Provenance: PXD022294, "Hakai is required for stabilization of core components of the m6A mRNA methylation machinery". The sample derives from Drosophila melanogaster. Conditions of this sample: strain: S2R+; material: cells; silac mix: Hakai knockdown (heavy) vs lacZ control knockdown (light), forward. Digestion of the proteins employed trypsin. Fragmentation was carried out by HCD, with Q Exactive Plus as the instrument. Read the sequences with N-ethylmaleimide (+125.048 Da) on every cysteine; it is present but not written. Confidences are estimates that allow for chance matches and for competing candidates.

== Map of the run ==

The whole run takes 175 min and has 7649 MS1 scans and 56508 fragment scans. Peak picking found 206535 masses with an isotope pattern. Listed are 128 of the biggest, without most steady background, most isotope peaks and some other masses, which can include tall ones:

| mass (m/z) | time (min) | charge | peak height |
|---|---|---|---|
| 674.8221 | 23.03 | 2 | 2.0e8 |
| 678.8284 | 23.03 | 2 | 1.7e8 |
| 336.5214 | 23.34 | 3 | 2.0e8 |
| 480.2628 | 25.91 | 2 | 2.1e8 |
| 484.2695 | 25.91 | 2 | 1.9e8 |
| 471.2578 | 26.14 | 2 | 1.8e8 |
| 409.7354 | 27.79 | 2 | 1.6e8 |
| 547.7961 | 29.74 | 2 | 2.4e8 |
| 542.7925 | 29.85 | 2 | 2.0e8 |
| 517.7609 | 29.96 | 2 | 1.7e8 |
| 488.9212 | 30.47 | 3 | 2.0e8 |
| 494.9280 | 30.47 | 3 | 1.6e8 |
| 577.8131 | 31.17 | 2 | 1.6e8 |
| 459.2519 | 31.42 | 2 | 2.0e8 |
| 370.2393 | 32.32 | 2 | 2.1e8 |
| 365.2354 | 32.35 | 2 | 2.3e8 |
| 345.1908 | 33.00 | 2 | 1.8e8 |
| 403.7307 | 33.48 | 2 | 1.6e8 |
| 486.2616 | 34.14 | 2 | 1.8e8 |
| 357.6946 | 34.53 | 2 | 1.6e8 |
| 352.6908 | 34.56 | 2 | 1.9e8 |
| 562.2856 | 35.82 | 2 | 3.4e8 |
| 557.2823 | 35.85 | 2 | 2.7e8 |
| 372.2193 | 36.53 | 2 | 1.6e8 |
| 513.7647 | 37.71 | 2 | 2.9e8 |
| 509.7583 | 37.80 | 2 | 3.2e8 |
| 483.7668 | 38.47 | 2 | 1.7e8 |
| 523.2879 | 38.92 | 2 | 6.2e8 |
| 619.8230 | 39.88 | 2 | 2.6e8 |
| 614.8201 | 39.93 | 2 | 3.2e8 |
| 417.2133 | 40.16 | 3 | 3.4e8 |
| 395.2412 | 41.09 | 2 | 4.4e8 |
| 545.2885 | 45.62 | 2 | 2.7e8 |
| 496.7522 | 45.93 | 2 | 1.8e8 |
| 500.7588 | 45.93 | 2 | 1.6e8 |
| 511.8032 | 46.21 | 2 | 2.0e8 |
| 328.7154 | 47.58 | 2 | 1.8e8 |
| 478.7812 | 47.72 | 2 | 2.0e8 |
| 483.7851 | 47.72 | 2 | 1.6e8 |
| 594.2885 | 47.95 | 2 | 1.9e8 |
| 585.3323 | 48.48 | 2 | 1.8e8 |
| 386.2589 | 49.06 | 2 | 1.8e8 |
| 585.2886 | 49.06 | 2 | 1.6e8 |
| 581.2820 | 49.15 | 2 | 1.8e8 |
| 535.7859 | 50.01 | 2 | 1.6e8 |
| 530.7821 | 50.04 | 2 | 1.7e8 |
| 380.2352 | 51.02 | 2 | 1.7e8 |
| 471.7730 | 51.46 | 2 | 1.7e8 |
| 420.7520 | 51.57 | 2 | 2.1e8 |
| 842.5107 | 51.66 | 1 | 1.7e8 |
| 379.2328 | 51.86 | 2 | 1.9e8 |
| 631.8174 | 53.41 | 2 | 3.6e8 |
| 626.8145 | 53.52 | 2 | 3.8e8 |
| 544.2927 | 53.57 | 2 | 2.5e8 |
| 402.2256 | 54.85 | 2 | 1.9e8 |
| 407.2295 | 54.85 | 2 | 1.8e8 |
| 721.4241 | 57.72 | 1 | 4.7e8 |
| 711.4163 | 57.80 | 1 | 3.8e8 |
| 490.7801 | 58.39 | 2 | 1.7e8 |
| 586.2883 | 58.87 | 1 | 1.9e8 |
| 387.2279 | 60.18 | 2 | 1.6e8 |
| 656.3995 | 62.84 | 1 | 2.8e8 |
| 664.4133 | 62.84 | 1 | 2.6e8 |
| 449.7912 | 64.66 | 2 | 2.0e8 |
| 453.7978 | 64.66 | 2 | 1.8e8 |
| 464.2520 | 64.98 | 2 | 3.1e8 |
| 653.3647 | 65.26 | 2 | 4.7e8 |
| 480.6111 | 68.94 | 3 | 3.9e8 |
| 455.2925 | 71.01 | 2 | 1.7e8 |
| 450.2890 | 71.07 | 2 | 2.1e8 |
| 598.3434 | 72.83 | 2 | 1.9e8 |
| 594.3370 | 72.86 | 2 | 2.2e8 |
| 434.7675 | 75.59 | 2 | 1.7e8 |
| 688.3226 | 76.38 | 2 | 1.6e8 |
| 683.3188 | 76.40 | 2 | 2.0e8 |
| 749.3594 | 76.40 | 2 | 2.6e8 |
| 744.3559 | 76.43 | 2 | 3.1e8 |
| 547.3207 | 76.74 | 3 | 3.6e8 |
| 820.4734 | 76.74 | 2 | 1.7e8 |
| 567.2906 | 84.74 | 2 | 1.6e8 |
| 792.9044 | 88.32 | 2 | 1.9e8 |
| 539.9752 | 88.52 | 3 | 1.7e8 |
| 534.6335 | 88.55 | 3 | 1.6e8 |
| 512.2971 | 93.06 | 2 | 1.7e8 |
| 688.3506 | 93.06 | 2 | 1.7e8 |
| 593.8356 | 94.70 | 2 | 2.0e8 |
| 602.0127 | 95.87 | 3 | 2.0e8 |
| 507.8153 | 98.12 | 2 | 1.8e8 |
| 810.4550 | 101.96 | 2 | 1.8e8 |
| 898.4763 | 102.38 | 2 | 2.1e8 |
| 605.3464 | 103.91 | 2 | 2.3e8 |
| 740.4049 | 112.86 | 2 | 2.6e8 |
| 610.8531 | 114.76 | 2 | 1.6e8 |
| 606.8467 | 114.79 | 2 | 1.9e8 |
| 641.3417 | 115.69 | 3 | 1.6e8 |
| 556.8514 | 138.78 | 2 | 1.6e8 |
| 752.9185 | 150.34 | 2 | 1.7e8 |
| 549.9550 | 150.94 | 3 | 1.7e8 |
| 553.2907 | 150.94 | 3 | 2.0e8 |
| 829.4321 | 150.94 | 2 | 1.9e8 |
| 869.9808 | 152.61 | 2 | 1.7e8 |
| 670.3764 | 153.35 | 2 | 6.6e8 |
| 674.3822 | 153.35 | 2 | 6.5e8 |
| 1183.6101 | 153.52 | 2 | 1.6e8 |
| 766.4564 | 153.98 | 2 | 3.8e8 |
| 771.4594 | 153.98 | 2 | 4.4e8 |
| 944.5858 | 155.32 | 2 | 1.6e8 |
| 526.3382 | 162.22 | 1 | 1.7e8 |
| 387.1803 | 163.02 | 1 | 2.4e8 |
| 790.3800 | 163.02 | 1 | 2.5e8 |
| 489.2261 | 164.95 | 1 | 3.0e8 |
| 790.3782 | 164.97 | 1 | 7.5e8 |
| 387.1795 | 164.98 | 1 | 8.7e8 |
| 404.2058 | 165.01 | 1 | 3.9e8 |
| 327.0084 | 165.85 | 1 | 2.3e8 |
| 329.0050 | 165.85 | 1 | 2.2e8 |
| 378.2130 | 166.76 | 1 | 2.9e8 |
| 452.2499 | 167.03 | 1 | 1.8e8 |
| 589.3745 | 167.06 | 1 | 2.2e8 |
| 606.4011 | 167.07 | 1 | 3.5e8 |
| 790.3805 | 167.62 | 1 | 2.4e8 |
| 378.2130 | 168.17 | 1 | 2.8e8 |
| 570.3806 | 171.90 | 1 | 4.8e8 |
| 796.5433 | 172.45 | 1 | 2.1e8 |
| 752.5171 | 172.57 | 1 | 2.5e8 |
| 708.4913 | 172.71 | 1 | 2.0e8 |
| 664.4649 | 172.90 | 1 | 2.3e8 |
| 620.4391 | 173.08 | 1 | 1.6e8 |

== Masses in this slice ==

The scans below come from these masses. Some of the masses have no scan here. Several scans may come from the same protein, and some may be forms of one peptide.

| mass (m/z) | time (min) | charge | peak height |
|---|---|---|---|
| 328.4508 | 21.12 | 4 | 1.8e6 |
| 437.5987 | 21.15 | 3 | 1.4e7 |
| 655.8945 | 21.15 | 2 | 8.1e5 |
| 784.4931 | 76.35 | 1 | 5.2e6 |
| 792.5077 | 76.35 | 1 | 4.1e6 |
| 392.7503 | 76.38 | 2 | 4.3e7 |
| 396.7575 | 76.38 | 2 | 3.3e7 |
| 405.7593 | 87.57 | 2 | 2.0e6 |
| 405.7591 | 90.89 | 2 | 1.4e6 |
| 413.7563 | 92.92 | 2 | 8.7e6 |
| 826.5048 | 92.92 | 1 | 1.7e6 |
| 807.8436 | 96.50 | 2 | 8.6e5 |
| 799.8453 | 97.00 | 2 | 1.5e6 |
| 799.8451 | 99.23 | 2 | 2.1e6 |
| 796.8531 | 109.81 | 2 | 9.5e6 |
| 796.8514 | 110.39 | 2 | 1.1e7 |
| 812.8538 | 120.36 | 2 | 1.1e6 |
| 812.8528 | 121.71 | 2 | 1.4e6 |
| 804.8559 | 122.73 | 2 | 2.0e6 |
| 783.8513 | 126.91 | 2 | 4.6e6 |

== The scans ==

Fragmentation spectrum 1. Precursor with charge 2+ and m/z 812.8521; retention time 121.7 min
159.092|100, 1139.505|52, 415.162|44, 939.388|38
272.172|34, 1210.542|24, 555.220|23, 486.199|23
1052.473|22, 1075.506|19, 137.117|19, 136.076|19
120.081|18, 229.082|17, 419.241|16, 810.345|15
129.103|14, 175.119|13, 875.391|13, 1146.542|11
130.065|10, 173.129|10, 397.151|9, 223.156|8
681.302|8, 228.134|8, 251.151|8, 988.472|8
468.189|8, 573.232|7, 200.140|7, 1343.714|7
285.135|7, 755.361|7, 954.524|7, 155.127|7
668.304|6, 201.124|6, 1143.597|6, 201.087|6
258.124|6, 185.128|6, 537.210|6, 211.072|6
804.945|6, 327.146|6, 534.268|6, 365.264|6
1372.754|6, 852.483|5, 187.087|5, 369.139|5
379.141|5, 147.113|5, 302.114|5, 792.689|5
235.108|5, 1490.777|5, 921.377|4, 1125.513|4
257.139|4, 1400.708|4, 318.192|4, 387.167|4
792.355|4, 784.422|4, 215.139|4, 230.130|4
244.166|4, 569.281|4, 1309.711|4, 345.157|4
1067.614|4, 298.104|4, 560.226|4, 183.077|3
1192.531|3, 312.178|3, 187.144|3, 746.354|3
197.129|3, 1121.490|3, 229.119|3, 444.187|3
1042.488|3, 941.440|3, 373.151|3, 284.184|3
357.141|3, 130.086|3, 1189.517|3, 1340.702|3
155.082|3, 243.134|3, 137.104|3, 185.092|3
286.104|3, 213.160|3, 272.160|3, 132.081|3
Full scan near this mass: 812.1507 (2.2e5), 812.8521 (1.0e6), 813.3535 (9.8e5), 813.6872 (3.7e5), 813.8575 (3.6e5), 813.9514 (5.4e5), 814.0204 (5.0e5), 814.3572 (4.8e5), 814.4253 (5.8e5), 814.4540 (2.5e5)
Fragment annotation: 175.119 y1 +R | 272.172 y2 +P | 419.241 y3 +F | 534.268 y4 +D | 681.302 y5 +M[Oxidation] | 810.345 y6 +E | 939.388 y7 +E | 1052.473 y8 +I | 1139.505 y9 +S | 1210.542 y10 +A | 229.082 b2 +[Acetyl]-AD | 415.162 b3 +W | 486.199 b4 +A | 573.232 b5 +S | 875.391 y7-CH4SO | 921.377 y7-H2O | 988.472 y8-CH4SO | 1075.506 y9-CH4SO | 1121.490 y9-H2O | 1146.542 y10-CH4SO | 1192.531 y10-H2O | 211.072 b2-H2O | 397.151 b3-H2O | 468.189 b4-H2O | 555.220 b5-H2O | 668.304 b6-H2O | 201.087 a2 | 387.167 a3 | 173.129 int(SI-CO) | 201.124 int(SI) | 215.139 int(IE-CO) | 230.130 int(WA-CO) | 243.134 int(IE) | 258.124 int(WA) | 272.160 int(ASI) | 302.114 int(DW) | 327.146 int(WAS-H2O) | 345.157 int(WAS) | 373.151 int(DWA) | 120.081 imm(F) | 159.092 imm(W)
Potential peptides:
1. [Acetyl]-ADWASIEEM[Oxidation]DFPR (0.80)
Protein: Eukaryotic translation initiation factor 3 subunit D-1 (eIF3d1, Q9VCK0), if the peptide is right

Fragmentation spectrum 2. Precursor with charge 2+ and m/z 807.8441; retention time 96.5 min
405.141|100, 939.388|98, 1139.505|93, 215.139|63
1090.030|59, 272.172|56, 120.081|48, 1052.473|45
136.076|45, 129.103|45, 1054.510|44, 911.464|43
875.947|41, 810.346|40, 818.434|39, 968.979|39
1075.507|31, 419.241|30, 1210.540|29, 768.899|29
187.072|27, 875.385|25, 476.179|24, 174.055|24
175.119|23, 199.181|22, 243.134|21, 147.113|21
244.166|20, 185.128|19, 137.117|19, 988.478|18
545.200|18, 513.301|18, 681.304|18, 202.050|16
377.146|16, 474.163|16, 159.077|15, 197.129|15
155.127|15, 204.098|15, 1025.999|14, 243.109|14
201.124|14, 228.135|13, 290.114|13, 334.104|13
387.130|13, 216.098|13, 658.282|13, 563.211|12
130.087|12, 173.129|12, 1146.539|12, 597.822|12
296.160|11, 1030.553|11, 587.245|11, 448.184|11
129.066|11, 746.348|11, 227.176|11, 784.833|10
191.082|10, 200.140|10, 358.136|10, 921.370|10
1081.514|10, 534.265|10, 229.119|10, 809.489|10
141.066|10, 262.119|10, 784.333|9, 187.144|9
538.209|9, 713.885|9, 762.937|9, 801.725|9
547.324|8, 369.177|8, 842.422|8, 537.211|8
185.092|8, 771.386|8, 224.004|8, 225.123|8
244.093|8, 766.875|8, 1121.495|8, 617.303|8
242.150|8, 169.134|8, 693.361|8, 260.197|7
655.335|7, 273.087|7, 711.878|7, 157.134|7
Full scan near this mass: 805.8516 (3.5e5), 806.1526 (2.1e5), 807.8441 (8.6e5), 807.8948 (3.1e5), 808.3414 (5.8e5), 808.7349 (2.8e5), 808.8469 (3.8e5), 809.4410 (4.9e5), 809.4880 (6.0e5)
Fragment annotation: 175.119 y1 +R | 272.172 y2 +P | 419.241 y3 +F | 534.265 y4 +D | 681.304 y5 +M[Oxidation] | 810.346 y6 +E | 939.388 y7 +E | 1052.473 y8 +I | 1139.505 y9 +S | 1210.540 y10 +A | 187.072 b2 +AD | 405.141 b3 +W[Dioxidation] | 476.179 b4 +A | 563.211 b5 +S | 617.303 y5-CH4SO | 746.348 y6-CH4SO | 875.385 y7-CH4SO | 988.478 y8-CH4SO | 1075.507 y9-CH4SO | 1121.495 y9-H2O | 1146.539 y10-CH4SO | 387.130 b3-H2O | 545.200 b5-H2O | 658.282 b6-H2O | 159.077 a2 | 377.146 a3 | 448.184 a4 | 120.081 imm(F)
Potential peptides:
1. ADW[Dioxidation]ASIEEM[Oxidation]DFPR (0.90)
Protein: Eukaryotic translation initiation factor 3 subunit D-1 (eIF3d1, Q9VCK0)

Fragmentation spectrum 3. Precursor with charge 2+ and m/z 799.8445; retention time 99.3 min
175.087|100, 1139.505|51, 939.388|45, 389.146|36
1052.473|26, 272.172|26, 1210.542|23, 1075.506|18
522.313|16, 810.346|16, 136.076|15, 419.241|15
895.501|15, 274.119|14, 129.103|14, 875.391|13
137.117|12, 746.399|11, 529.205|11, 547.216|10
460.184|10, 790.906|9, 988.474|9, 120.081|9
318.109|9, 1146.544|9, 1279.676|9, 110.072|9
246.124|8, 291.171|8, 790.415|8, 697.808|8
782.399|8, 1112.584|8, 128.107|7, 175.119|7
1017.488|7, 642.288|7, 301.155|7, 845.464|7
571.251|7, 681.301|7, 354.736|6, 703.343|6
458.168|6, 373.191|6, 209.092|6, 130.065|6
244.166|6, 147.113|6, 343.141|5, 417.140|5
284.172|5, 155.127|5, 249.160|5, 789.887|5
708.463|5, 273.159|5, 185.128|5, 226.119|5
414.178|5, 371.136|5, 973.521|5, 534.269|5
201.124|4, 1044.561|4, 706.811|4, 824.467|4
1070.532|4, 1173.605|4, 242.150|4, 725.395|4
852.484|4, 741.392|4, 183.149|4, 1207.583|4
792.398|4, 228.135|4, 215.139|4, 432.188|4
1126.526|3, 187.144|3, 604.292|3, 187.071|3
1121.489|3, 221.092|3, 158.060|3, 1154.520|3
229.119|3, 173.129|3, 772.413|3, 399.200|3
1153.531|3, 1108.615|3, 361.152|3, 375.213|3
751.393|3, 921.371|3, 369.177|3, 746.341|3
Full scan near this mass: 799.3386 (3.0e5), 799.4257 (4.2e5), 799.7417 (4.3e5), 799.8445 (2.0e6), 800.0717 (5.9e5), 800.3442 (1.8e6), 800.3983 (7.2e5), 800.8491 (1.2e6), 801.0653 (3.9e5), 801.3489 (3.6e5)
Compared with scan 2, the neutral mass is about 16.00 Da lighter. Shared peaks include that scan's y3, y4, y5, y6, y7, y8, y9 and y10. Moved by the same mass: that scan's b3 to 389.146, b4 to 460.184, b5 to 547.216.
Fragment annotation: 175.119 y1 +R | 272.172 y2 +P | 419.241 y3 +F | 534.269 y4 +D | 681.301 y5 +M[Oxidation] | 810.346 y6 +E | 939.388 y7 +E | 1052.473 y8 +I | 1139.505 y9 +S | 1210.542 y10 +A | 706.811 y11^2 +W[Oxidation] | 187.071 b2 +AD | 389.146 b3 +W[Oxidation] | 460.184 b4 +A | 547.216 b5 +S | 875.391 y7-CH4SO | 921.371 y7-H2O | 988.474 y8-CH4SO | 1075.506 y9-CH4SO | 1121.489 y9-H2O | 1146.544 y10-CH4SO | 697.808 y11-H2O^2 | 371.136 b3-H2O | 529.205 b5-H2O | 642.288 b6-H2O | 361.152 a3 | 432.188 a4 | 120.081 imm(F)
Potential peptides:
1. ADW[Oxidation]ASIEEM[Oxidation]DFPR (0.90)
Protein: Eukaryotic translation initiation factor 3 subunit D-1 (eIF3d1, Q9VCK0)

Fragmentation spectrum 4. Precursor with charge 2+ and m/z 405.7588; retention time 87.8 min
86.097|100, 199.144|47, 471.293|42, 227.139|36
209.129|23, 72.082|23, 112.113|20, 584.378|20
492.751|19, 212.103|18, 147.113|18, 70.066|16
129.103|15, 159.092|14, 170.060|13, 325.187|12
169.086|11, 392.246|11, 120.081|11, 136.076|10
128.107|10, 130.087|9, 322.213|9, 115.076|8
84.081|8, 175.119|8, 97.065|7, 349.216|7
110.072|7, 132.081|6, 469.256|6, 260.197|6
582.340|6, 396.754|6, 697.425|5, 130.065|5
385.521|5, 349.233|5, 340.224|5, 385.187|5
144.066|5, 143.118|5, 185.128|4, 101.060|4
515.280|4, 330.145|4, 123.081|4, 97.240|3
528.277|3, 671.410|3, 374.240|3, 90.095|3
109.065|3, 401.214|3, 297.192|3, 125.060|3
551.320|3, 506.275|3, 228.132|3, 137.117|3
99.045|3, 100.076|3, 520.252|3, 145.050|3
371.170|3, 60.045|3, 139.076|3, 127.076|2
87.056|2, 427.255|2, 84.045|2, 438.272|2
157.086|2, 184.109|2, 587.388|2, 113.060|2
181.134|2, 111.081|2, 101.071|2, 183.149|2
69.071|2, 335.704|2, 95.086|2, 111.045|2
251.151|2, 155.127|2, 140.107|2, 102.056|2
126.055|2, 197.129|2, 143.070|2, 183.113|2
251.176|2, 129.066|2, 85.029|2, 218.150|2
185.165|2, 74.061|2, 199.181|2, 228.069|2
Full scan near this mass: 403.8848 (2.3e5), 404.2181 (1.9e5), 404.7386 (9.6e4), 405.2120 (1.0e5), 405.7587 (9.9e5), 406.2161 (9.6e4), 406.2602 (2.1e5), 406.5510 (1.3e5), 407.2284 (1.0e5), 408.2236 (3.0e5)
Fragment annotation: 147.113 y1 +K | 260.197 y2 +I | 374.240 y3 +N | 471.293 y4 +P | 584.378 y5 +L | 671.410 y6 +S | 140.107 b1 +[Delta:H(2)C(2)]-L | 227.139 b2 +S | 340.224 b3 +L | 551.320 b5 +PN | 129.103 y1-H2O | 130.087 y1-NH3 | 209.129 b2-H2O | 322.213 b3-H2O | 112.113 a1 | 199.144 a2 | 396.754 parent-H2O^2 | 184.109 int(PN-CO) | 212.103 int(PN) | 228.132 int(NI) | 325.187 int(LPN) | 438.272 int(LPNI) | 60.045 imm(S) | 70.066 imm(P) | 84.081 imm(K-NH3) | 86.097 imm(L/I) | 87.056 imm(N)
Potential peptides:
1. [Delta:H(2)C(2)]-LSLPNIK (0.70)
Protein: Eukaryotic translation initiation factor 3 subunit D-1 (eIF3d1, Q9VCK0), if the peptide is right

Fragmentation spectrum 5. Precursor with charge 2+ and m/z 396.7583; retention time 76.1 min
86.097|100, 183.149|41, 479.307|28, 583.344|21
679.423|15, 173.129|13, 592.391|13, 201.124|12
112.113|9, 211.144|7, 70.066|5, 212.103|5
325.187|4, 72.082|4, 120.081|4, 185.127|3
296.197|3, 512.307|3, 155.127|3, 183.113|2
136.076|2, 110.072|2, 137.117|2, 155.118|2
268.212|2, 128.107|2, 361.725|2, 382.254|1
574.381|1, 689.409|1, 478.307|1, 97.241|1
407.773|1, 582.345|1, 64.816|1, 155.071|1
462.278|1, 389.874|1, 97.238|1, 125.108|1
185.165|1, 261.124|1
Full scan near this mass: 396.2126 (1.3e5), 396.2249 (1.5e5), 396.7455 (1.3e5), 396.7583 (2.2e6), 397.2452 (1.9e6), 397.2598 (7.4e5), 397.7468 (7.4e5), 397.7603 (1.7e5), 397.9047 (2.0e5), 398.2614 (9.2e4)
Fragment annotation: 155.127 y1 +K[Label:13C(6)15N(2)] | 268.212 y2 +I | 382.254 y3 +N | 479.307 y4 +P | 592.391 y5 +L | 679.423 y6 +S | 201.124 b2 +LS | 137.117 y1-H2O | 462.278 y4-NH3 | 183.113 b2-H2O | 296.197 b3-H2O | 173.129 a2 | 183.149 int(LP-CO) | 211.144 int(LP) | 212.103 int(PN) | 325.187 int(LPN) | 70.066 imm(P) | 86.097 imm(L/I)
Potential peptides:
1. LSLPNIK[Label:13C(6)15N(2)] (0.99)
Protein: Eukaryotic translation initiation factor 3 subunit D-1 (eIF3d1, Q9VCK0)

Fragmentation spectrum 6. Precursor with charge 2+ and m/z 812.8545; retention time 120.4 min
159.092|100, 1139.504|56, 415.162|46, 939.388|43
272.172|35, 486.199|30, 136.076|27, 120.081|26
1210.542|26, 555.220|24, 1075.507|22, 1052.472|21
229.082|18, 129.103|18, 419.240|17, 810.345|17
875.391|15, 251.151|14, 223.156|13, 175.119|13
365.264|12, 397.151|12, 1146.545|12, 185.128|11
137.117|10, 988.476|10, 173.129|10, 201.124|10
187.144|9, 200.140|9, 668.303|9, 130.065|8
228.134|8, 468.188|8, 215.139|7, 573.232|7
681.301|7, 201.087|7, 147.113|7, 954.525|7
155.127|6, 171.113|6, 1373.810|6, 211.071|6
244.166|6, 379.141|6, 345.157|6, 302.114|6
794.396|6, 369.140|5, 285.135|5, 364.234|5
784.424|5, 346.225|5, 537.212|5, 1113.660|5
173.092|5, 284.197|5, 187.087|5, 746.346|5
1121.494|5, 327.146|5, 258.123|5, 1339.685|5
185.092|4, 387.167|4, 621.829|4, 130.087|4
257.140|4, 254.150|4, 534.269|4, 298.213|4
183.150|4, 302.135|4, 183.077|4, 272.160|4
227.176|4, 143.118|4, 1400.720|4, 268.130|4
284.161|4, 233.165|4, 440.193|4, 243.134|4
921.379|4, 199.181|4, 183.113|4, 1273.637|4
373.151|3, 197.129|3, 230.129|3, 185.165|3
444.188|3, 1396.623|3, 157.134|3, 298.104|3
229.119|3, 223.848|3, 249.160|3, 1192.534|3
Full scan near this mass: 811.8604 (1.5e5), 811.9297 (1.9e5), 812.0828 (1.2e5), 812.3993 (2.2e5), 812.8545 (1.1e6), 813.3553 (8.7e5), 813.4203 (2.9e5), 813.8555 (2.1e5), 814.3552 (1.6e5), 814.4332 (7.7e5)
Compared with scan 3, the neutral mass is about 26.02 Da heavier. Shared peaks include scan 3's y3, y4, y5, y6, y7, y8, y9 and y10. Moved by the same mass: scan 3's b3 to 415.162, b4 to 486.199, b5 to 573.232.
Fragment annotation: 175.119 y1 +R | 272.172 y2 +P | 419.240 y3 +F | 534.269 y4 +D | 681.301 y5 +M[Oxidation] | 810.345 y6 +E | 939.388 y7 +E | 1052.472 y8 +I | 1139.504 y9 +S | 1210.542 y10 +A | 1396.623 y11 +W | 229.082 b2 +[Acetyl]-AD | 415.162 b3 +W | 486.199 b4 +A | 573.232 b5 +S | 746.346 y6-CH4SO | 875.391 y7-CH4SO | 921.379 y7-H2O | 988.476 y8-CH4SO | 1075.507 y9-CH4SO | 1121.494 y9-H2O | 1146.545 y10-CH4SO | 1192.534 y10-H2O | 211.071 b2-H2O | 397.151 b3-H2O | 468.188 b4-H2O | 555.220 b5-H2O | 668.303 b6-H2O | 201.087 a2 | 387.167 a3 | 173.129 int(SI-CO) | 183.113 int(SI-H2O) | 201.124 int(SI) | 215.139 int(IE-CO) | 230.129 int(WA-CO) | 243.134 int(IE) | 254.150 int(ASI-H2O) | 258.123 int(WA) | 272.160 int(ASI) | 302.114 int(DW) | 327.146 int(WAS-H2O) | 345.157 int(WAS) | 373.151 int(DWA) | 120.081 imm(F) | 159.092 imm(W)
Potential peptides:
1. [Acetyl]-ADWASIEEM[Oxidation]DFPR (0.80)
Protein: Eukaryotic translation initiation factor 3 subunit D-1 (eIF3d1, Q9VCK0), if the peptide is right

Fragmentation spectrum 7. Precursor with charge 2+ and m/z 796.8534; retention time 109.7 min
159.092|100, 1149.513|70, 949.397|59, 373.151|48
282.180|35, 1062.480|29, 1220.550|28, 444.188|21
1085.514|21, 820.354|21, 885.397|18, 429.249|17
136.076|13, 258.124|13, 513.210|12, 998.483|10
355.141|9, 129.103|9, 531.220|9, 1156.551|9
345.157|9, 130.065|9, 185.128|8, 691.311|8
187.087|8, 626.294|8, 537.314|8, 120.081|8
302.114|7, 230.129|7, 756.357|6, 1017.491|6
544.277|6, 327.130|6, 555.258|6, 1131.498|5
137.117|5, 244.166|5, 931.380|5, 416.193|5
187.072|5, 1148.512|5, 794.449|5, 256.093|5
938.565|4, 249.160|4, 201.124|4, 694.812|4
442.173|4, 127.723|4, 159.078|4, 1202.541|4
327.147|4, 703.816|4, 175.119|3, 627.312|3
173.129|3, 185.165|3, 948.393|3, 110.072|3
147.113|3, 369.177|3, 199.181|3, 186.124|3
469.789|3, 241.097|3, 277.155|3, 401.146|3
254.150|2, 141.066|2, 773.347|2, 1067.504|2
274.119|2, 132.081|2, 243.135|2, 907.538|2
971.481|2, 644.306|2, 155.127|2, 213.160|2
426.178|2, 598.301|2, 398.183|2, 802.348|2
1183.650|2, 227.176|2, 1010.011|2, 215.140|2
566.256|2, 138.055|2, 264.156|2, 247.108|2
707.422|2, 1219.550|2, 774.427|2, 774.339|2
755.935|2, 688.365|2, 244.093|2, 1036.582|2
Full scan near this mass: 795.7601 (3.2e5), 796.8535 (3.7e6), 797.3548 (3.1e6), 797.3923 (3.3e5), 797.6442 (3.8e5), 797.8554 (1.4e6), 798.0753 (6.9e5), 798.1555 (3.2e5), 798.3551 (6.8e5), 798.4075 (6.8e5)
Fragment annotation: 185.128 y1 +R[Label:13C(6)15N(4)] | 282.180 y2 +P | 429.249 y3 +F | 544.277 y4 +D | 691.311 y5 +M[Oxidation] | 820.354 y6 +E | 949.397 y7 +E | 1062.480 y8 +I | 1149.513 y9 +S | 1220.550 y10 +A | 703.816 y11^2 +W | 187.072 b2 +AD | 373.151 b3 +W | 444.188 b4 +A | 531.220 b5 +S | 644.306 b6 +I | 773.347 b7 +E | 627.312 y5-CH4SO | 756.357 y6-CH4SO | 802.348 y6-H2O | 885.397 y7-CH4SO | 931.380 y7-H2O | 998.483 y8-CH4SO | 1085.514 y9-CH4SO | 1131.498 y9-H2O | 566.256 y9-H2O^2 | 1156.551 y10-CH4SO | 1202.541 y10-H2O | 694.812 y11-H2O^2 | 355.141 b3-H2O | 426.178 b4-H2O | 513.210 b5-H2O | 626.294 b6-H2O | 159.078 a2 | 345.157 a3 | 416.193 a4 | 173.129 int(SI-CO) | 201.124 int(SI) | 215.140 int(IE-CO) | 230.129 int(WA-CO) | 243.135 int(IE) | 258.124 int(WA) | 274.119 int(DW-CO) | 302.114 int(DW) | 120.081 imm(F) | 159.092 imm(W)
Potential peptides:
1. ADWASIEEM[Oxidation]DFPR[Label:13C(6)15N(4)] (0.99)
Protein: Eukaryotic translation initiation factor 3 subunit D-1 (eIF3d1, Q9VCK0)

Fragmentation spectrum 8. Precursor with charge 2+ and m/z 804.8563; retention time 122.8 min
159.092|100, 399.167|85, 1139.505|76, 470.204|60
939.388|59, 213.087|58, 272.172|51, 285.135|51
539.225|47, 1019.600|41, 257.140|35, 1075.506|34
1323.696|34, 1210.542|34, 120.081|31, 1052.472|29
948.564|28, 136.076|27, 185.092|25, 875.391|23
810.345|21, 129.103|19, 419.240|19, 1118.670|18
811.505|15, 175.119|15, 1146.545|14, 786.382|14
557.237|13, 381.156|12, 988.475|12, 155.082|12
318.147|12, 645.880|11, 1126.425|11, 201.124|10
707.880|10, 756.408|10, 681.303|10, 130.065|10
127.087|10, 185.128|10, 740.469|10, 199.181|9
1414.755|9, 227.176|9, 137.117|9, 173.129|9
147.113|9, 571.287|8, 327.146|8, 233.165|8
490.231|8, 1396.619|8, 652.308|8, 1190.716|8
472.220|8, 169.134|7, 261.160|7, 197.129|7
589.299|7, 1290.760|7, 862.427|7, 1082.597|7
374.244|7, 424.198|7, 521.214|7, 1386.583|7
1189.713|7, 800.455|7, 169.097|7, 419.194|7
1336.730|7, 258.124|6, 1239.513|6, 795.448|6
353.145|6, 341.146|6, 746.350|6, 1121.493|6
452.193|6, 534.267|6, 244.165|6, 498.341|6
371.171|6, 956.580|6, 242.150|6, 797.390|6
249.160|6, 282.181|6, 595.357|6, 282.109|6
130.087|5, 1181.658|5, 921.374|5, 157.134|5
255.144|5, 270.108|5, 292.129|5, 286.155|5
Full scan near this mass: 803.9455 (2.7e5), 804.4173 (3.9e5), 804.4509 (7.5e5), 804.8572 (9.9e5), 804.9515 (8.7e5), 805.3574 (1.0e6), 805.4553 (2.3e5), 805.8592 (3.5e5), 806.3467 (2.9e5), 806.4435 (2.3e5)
Relative to scan 3, the neutral mass is about 10.02 Da heavier. Recurring here: scan 3's y3, y4, y5, y6, y7, y8, y9 and y10. Moved by the same mass: scan 3's b3 to 399.167, b4 to 470.204, b5 to 557.237.
Fragment annotation: 175.119 y1 +R | 272.172 y2 +P | 419.240 y3 +F | 534.267 y4 +D | 681.303 y5 +M[Oxidation] | 810.345 y6 +E | 939.388 y7 +E | 1052.472 y8 +I | 1139.505 y9 +S | 1210.542 y10 +A | 1396.619 y11 +W | 213.087 b2 +[Delta:H(2)C(2)]-AD | 399.167 b3 +W | 470.204 b4 +A | 557.237 b5 +S | 255.144 y2-NH3 | 746.350 y6-CH4SO | 875.391 y7-CH4SO | 921.374 y7-H2O | 988.475 y8-CH4SO | 1075.506 y9-CH4SO | 1121.493 y9-H2O | 1146.545 y10-CH4SO | 381.156 b3-H2O | 452.193 b4-H2O | 539.225 b5-H2O | 652.308 b6-H2O | 185.092 a2 | 371.171 a3 | 173.129 int(SI-CO) | 201.124 int(SI) | 258.124 int(WA) | 120.081 imm(F) | 159.092 imm(W)
Potential peptides:
1. [Delta:H(2)C(2)]-ADWASIEEM[Oxidation]DFPR (0.90)
Protein: Eukaryotic translation initiation factor 3 subunit D-1 (eIF3d1, Q9VCK0)

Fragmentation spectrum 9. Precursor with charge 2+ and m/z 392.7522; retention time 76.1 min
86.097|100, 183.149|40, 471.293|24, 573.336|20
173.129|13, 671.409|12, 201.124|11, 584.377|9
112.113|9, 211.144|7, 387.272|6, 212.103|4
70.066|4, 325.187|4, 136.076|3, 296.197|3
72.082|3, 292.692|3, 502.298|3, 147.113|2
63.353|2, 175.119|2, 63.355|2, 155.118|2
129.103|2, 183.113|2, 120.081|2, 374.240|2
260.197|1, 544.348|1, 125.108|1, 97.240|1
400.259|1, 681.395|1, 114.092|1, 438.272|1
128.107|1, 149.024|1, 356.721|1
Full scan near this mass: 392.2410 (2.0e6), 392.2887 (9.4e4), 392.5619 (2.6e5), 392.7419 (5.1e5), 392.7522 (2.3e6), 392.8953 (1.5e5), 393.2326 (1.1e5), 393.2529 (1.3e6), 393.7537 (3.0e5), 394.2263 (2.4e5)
Relative to scan 5, this peptide measures about 8.01 Da lighter. The peaks in common include scan 5's b2. Shifted by that mass: scan 5's y1 to 147.113, y2 to 260.197, y3 to 374.240, y4 to 471.293, y5 to 584.377.
Fragment annotation: 147.113 y1 +K | 260.197 y2 +I | 374.240 y3 +N | 471.293 y4 +P | 584.377 y5 +L | 292.692 y5^2 | 671.409 y6 +S | 201.124 b2 +LS | 129.103 y1-H2O | 183.113 b2-H2O | 296.197 b3-H2O | 173.129 a2 | 183.149 int(LP-CO) | 211.144 int(LP) | 212.103 int(PN) | 325.187 int(LPN) | 438.272 int(LPNI) | 70.066 imm(P) | 86.097 imm(L/I)
Potential peptides:
1. LSLPNIK (0.99)
Protein: Eukaryotic translation initiation factor 3 subunit D-1 (eIF3d1, Q9VCK0)

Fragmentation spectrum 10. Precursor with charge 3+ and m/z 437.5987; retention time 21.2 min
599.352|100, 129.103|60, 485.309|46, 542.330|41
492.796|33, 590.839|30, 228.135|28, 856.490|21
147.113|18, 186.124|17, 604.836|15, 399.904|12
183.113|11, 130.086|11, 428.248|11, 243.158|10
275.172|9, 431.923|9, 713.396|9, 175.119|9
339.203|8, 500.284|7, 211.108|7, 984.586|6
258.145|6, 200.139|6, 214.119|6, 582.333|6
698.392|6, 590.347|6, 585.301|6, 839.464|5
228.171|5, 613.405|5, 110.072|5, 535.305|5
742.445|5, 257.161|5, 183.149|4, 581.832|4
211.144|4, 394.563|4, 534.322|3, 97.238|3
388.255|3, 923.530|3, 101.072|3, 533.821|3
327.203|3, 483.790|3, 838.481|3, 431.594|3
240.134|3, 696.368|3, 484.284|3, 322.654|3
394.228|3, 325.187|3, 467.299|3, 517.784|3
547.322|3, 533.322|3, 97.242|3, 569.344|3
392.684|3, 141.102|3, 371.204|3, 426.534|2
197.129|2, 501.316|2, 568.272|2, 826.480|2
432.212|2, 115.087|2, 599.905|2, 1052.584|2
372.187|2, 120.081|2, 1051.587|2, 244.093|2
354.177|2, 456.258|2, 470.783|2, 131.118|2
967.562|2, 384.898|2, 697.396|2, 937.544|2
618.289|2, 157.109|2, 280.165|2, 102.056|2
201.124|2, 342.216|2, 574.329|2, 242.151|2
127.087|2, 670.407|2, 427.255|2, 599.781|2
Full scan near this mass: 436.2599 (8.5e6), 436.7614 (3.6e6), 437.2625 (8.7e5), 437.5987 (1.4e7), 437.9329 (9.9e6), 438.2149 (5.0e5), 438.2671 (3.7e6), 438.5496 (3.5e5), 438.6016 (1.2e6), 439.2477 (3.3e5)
Fragment annotation: 147.113 y1 +K | 275.172 y2 +Q | 388.255 y3 +L | 485.309 y4 +P | 243.158 y4^2 | 613.405 y5 +K | 742.445 y6 +E | 856.490 y7 +N | 984.586 y8 +K | 492.796 y8^2 | 542.330 y9^2 +V | 599.352 y10^2 +N | 399.904 y10^3 | 228.135 b2 +IN | 327.203 b3 +V | 569.344 b5 +KN | 826.480 b7 +EK | 923.530 b8 +P | 129.103 y1-H2O | 130.086 y1-NH3 | 257.161 y2-H2O | 258.145 y2-NH3 | 467.299 y4-H2O | 838.481 y7-H2O | 839.464 y7-NH3 | 967.562 y8-NH3 | 483.790 y8-H2O^2 | 484.284 y8-NH3^2 | 533.322 y9-H2O^2 | 533.821 y9-NH3^2 | 590.347 y10-H2O^2 | 590.839 y10-NH3^2 | 211.108 b2-NH3 | 574.329 b10-NH3^2 | 200.139 a2 | 431.594 parent-H2O^3 | 431.923 parent-NH3^3 | 183.149 int(PL-CO) | 186.124 int(NV-CO) | 211.144 int(PL) | 214.119 int(NV) | 228.171 int(VK) | 242.151 int(LQ) | 244.093 int(NE) | 339.203 int(PLQ) | 342.216 int(NVK) | 354.177 int(KNE-H2O) | 372.187 int(KNE) | 456.258 int(NVKN) | 500.284 int(KNEK) | 101.072 imm(Q) | 102.056 imm(E) | 534.322 y9-NH3^2 isotope
Potential peptides:
1. INVKNEKPLQK (0.99)
Protein: Eukaryotic translation initiation factor 3 subunit D-1 (eIF3d1, Q9VCK0)

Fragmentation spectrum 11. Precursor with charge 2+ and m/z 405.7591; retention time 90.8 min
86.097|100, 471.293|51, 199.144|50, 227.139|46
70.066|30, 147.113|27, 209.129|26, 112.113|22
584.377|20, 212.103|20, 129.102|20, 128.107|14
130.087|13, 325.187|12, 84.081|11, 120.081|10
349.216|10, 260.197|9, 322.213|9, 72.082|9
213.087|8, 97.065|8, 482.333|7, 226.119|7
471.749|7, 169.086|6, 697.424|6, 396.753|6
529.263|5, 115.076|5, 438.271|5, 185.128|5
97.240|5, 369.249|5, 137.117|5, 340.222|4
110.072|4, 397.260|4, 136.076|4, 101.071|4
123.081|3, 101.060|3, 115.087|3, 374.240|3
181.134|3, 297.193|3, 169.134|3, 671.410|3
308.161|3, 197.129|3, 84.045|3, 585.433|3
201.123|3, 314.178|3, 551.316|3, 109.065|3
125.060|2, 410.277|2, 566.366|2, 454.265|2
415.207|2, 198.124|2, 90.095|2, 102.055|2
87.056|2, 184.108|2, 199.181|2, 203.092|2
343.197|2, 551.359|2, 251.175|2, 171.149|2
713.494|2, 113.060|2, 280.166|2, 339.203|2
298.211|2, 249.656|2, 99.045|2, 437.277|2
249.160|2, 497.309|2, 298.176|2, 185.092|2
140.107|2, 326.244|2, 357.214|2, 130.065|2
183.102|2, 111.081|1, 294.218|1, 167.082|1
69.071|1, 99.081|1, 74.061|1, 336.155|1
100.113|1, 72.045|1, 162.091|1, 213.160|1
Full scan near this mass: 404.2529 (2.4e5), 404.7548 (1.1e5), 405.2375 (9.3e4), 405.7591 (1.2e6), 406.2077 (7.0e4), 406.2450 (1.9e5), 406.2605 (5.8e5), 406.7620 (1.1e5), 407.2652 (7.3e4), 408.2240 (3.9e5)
Against scan 9, the neutral mass is about 26.01 Da heavier. The peaks in common include scan 9's y1, y2, y3, y4, y5 and y6. Moved by the same mass: that scan's b2 to 227.139.
Fragment annotation: 147.113 y1 +K | 260.197 y2 +I | 374.240 y3 +N | 471.293 y4 +P | 584.377 y5 +L | 671.410 y6 +S | 140.107 b1 +[Delta:H(2)C(2)]-L | 227.139 b2 +S | 340.222 b3 +L | 437.277 b4 +P | 551.316 b5 +N | 129.102 y1-H2O | 130.087 y1-NH3 | 357.214 y3-NH3 | 454.265 y4-NH3 | 209.129 b2-H2O | 322.213 b3-H2O | 112.113 a1 | 199.144 a2 | 396.753 parent-H2O^2 | 184.108 int(PN-CO) | 201.123 int(SL) | 212.103 int(PN) | 280.166 int(SLP-H2O) | 298.176 int(SLP) | 325.187 int(LPN) | 438.271 int(LPNI) | 70.066 imm(P) | 84.081 imm(K-NH3) | 86.097 imm(L/I) | 87.056 imm(N)
Potential peptides:
1. [Delta:H(2)C(2)]-LSLPNIK (0.75)
Protein: Eukaryotic translation initiation factor 3 subunit D-1 (eIF3d1, Q9VCK0), if the peptide is right

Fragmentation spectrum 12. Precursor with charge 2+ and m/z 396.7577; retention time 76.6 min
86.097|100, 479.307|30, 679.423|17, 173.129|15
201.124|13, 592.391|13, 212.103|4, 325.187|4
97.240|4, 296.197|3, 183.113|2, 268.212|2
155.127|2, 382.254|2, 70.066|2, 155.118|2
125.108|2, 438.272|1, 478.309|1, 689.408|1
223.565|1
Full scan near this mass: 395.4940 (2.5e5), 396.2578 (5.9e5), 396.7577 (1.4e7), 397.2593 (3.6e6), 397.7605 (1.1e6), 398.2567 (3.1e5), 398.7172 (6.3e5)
Same precursor as scan 5 and at about the same time. Shared peaks include that scan's b2, y1, y2, y3, y4, y5 and y6.
Fragment annotation: 155.127 y1 +K[Label:13C(6)15N(2)] | 268.212 y2 +I | 382.254 y3 +N | 479.307 y4 +P | 592.391 y5 +L | 679.423 y6 +S | 201.124 b2 +LS | 183.113 b2-H2O | 296.197 b3-H2O | 173.129 a2 | 212.103 int(PN) | 325.187 int(LPN) | 438.272 int(LPNI) | 70.066 imm(P) | 86.097 imm(L/I)
Potential peptides:
1. LSLPNIK[Label:13C(6)15N(2)] (0.99)
Protein: Eukaryotic translation initiation factor 3 subunit D-1 (eIF3d1, Q9VCK0)

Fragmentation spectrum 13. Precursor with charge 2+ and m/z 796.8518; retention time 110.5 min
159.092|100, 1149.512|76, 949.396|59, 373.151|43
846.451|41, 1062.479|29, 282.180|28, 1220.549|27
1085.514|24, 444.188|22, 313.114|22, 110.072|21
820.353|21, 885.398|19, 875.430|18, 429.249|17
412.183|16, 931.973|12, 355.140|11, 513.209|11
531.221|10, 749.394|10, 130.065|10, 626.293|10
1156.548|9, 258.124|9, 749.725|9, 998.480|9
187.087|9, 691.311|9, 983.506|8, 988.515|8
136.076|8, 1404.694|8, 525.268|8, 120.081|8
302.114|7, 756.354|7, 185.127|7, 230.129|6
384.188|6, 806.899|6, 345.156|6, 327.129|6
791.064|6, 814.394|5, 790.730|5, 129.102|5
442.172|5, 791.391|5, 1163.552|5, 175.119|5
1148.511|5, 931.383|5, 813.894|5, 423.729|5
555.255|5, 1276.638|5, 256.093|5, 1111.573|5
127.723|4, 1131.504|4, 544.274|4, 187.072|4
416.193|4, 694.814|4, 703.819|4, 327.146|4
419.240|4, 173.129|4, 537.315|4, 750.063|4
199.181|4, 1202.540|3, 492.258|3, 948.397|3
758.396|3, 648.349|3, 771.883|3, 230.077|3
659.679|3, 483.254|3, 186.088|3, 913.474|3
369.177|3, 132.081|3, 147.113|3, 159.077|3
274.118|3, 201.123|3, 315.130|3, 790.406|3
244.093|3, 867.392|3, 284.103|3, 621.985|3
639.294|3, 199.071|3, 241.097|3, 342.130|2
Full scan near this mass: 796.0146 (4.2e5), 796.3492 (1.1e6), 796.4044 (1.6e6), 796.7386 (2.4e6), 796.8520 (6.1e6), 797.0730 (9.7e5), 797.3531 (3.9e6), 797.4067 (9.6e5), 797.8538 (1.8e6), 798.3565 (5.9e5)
The same precursor as scan 7. Recurring here: scan 7's y4, y5, y6, y7, y8, y9, y10 and y11^2.
Fragment annotation: 185.127 y1 +R[Label:13C(6)15N(4)] | 282.180 y2 +P | 429.249 y3 +F | 544.274 y4 +D | 691.311 y5 +M[Oxidation] | 820.353 y6 +E | 949.396 y7 +E | 1062.479 y8 +I | 1149.512 y9 +S | 1220.549 y10 +A | 703.819 y11^2 +W | 187.072 b2 +AD | 373.151 b3 +W | 444.188 b4 +A | 531.221 b5 +S | 756.354 y6-CH4SO | 885.398 y7-CH4SO | 931.383 y7-H2O | 998.480 y8-CH4SO | 1085.514 y9-CH4SO | 1131.504 y9-H2O | 1156.548 y10-CH4SO | 1202.540 y10-H2O | 694.814 y11-H2O^2 | 355.140 b3-H2O | 513.209 b5-H2O | 626.293 b6-H2O | 159.077 a2 | 345.156 a3 | 416.193 a4 | 173.129 int(SI-CO) | 201.123 int(SI) | 230.129 int(WA-CO) | 258.124 int(WA) | 274.118 int(DW-CO) | 302.114 int(DW) | 120.081 imm(F) | 159.092 imm(W)
Potential peptides:
1. ADWASIEEM[Oxidation]DFPR[Label:13C(6)15N(4)] (0.99)
Protein: Eukaryotic translation initiation factor 3 subunit D-1 (eIF3d1, Q9VCK0)

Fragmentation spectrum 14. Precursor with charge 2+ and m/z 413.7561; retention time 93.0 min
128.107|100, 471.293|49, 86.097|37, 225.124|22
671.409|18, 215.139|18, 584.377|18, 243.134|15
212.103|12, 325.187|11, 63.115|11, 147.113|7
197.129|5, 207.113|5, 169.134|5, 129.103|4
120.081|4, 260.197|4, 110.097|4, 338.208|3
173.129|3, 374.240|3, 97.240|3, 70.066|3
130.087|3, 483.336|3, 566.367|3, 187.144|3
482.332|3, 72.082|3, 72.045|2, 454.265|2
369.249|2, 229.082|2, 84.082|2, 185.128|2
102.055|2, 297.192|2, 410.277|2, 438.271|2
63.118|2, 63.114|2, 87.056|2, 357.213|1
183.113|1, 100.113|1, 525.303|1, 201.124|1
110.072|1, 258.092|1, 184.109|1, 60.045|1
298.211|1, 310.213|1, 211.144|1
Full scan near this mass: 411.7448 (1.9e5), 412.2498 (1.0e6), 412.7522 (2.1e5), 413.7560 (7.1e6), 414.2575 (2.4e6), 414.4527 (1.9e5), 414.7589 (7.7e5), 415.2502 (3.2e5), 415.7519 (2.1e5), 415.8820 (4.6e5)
Relative to scan 9, the neutral mass is about 42.01 Da heavier. Shared peaks include that scan's y1, y2, y3, y4, y5 and y6. Shifted by that mass: scan 9's b2 to 243.134.
Fragment annotation: 147.113 y1 +K | 260.197 y2 +I | 374.240 y3 +N | 471.293 y4 +P | 584.377 y5 +L | 671.409 y6 +S | 243.134 b2 +[Acetyl]-LS | 129.103 y1-H2O | 130.087 y1-NH3 | 357.213 y3-NH3 | 454.265 y4-NH3 | 225.124 b2-H2O | 338.208 b3-H2O | 128.107 a1 | 215.139 a2 | 173.129 int(SL-CO) | 183.113 int(SL-H2O) | 184.109 int(PN-CO) | 201.124 int(SL) | 211.144 int(LP) | 212.103 int(PN) | 325.187 int(LPN) | 438.271 int(LPNI) | 60.045 imm(S) | 70.066 imm(P) | 84.082 imm(K-NH3) | 86.097 imm(L/I) | 87.056 imm(N)
Potential peptides:
1. [Acetyl]-LSLPNIK (0.85)
Protein: Eukaryotic translation initiation factor 3 subunit D-1 (eIF3d1, Q9VCK0)

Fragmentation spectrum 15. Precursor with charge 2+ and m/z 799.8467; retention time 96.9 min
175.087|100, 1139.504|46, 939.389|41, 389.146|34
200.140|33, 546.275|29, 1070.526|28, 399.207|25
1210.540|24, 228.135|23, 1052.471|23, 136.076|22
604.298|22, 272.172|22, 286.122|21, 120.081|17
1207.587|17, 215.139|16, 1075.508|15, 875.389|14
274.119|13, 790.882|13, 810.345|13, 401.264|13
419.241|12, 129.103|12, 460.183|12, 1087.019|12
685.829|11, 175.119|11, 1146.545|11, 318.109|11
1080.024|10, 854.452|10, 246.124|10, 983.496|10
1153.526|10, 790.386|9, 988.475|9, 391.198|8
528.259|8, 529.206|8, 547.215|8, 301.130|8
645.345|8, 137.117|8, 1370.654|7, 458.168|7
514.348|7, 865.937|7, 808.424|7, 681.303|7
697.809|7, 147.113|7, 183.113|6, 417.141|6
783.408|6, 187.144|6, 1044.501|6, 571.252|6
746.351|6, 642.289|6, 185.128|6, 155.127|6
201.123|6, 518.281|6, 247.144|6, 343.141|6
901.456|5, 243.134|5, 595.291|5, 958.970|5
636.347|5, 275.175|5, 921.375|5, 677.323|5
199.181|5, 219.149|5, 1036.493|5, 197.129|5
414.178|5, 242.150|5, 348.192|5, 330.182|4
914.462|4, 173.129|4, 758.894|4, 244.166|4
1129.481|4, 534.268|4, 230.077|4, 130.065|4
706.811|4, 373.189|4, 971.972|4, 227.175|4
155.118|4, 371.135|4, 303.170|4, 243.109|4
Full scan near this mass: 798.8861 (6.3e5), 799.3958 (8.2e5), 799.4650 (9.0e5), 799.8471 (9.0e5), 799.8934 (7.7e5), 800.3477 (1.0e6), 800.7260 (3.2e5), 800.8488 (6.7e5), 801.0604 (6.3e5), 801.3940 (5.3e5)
The same precursor as scan 3, but 2 min earlier. Shared peaks include that scan's y4, y5, y6, y7, y8, y9, y10 and y11^2.
Fragment annotation: 175.119 y1 +R | 272.172 y2 +P | 419.241 y3 +F | 534.268 y4 +D | 681.303 y5 +M[Oxidation] | 810.345 y6 +E | 939.389 y7 +E | 1052.471 y8 +I | 1139.504 y9 +S | 1210.540 y10 +A | 706.811 y11^2 +W[Oxidation] | 389.146 b3 +ADW[Oxidation] | 460.183 b4 +A | 547.215 b5 +S | 746.351 y6-CH4SO | 875.389 y7-CH4SO | 921.375 y7-H2O | 988.475 y8-CH4SO | 1075.508 y9-CH4SO | 1146.545 y10-CH4SO | 697.809 y11-H2O^2 | 371.135 b3-H2O | 529.206 b5-H2O | 642.289 b6-H2O | 120.081 imm(F)
Potential peptides:
1. ADW[Oxidation]ASIEEM[Oxidation]DFPR (0.90)
Protein: Eukaryotic translation initiation factor 3 subunit D-1 (eIF3d1, Q9VCK0)

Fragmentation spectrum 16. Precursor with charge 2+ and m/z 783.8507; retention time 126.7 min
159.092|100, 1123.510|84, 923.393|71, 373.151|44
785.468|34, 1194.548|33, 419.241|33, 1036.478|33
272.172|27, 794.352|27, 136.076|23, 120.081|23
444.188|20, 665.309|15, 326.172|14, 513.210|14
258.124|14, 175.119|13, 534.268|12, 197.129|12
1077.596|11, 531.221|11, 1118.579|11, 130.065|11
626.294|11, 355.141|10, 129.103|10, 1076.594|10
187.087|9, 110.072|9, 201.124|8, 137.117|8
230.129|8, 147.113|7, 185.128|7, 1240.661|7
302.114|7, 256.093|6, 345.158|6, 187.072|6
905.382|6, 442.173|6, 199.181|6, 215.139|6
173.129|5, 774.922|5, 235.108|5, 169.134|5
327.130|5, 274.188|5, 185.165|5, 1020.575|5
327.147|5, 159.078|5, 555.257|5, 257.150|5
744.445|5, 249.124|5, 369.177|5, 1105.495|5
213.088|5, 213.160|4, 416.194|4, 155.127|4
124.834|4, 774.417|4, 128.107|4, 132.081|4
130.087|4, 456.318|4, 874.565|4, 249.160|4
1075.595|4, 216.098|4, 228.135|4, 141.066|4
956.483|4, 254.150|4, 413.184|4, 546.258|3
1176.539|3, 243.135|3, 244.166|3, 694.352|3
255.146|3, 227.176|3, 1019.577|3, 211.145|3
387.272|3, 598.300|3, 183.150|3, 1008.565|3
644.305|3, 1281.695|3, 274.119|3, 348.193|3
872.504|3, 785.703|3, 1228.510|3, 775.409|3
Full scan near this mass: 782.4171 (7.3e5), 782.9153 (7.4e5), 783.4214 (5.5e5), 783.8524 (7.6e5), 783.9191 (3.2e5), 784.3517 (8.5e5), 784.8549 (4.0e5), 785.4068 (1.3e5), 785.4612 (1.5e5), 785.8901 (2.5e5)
Against scan 3, the neutral mass is about 31.99 Da lighter. The peaks in common include scan 3's b2, y1, y2, y3 and y4.
Fragment annotation: 175.119 y1 +R | 272.172 y2 +P | 419.241 y3 +F | 534.268 y4 +D | 665.309 y5 +M | 794.352 y6 +E | 923.393 y7 +E | 1036.478 y8 +I | 1123.510 y9 +S | 1194.548 y10 +A | 187.072 b2 +AD | 373.151 b3 +W | 444.188 b4 +A | 531.221 b5 +S | 644.305 b6 +I | 255.146 y2-NH3 | 905.382 y7-H2O | 1105.495 y9-H2O | 1176.539 y10-H2O | 355.141 b3-H2O | 513.210 b5-H2O | 626.294 b6-H2O | 159.078 a2 | 345.158 a3 | 416.194 a4 | 173.129 int(SI-CO) | 201.124 int(SI) | 215.139 int(IE-CO) | 230.129 int(WA-CO) | 243.135 int(IE) | 258.124 int(WA) | 274.119 int(DW-CO) | 302.114 int(DW) | 120.081 imm(F) | 159.092 imm(W)
Potential peptides:
1. ADWASIEEMDFPR (0.99)
Protein: Eukaryotic translation initiation factor 3 subunit D-1 (eIF3d1, Q9VCK0)

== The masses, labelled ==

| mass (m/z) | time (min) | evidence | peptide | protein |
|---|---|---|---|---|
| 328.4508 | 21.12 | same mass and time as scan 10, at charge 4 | INVKNEKPLQK | eIF3d1 |
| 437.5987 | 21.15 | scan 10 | INVKNEKPLQK | eIF3d1 |
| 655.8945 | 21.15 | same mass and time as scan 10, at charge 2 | INVKNEKPLQK | eIF3d1 |
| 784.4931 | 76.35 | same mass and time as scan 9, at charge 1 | LSLPNIK | eIF3d1 |
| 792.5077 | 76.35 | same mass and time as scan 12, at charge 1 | LSLPNIK[Label:13C(6)15N(2)] | eIF3d1 |
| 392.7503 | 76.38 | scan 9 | LSLPNIK | eIF3d1 |
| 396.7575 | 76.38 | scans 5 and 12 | LSLPNIK[Label:13C(6)15N(2)] | eIF3d1 |
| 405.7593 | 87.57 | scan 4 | [Delta:H(2)C(2)]-LSLPNIK (uncertain) | eIF3d1, if the peptide is right |
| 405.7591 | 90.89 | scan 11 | [Delta:H(2)C(2)]-LSLPNIK (uncertain) | eIF3d1, if the peptide is right |
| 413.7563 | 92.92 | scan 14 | [Acetyl]-LSLPNIK | eIF3d1 |
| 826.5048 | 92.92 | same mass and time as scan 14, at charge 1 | [Acetyl]-LSLPNIK | eIF3d1 |
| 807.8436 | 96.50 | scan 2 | ADW[Dioxidation]ASIEEM[Oxidation]DFPR | eIF3d1 |
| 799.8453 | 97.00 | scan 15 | ADW[Oxidation]ASIEEM[Oxidation]DFPR | eIF3d1 |
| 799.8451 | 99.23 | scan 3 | ADW[Oxidation]ASIEEM[Oxidation]DFPR | eIF3d1 |
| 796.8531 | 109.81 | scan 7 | ADWASIEEM[Oxidation]DFPR[Label:13C(6)15N(4)] | eIF3d1 |
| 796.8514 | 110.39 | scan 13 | ADWASIEEM[Oxidation]DFPR[Label:13C(6)15N(4)] | eIF3d1 |
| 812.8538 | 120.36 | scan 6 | [Acetyl]-ADWASIEEM[Oxidation]DFPR (uncertain) | eIF3d1, if the peptide is right |
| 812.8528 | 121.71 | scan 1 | [Acetyl]-ADWASIEEM[Oxidation]DFPR (uncertain) | eIF3d1, if the peptide is right |
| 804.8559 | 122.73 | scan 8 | [Delta:H(2)C(2)]-ADWASIEEM[Oxidation]DFPR | eIF3d1 |
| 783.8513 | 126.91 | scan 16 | ADWASIEEMDFPR | eIF3d1 |

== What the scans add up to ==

- Scans 2, 3, 5, 7, 8, 9, 10, 12, 13, 14, 15 and 16: 3 peptides of Eukaryotic translation initiation factor 3 subunit D-1 (eIF3d1, Q9VCK0). These scans cover residues 172-184, 188-194 and 215-225 of its 560 residues. Scans 1, 4, 6 and 11 may belong here too.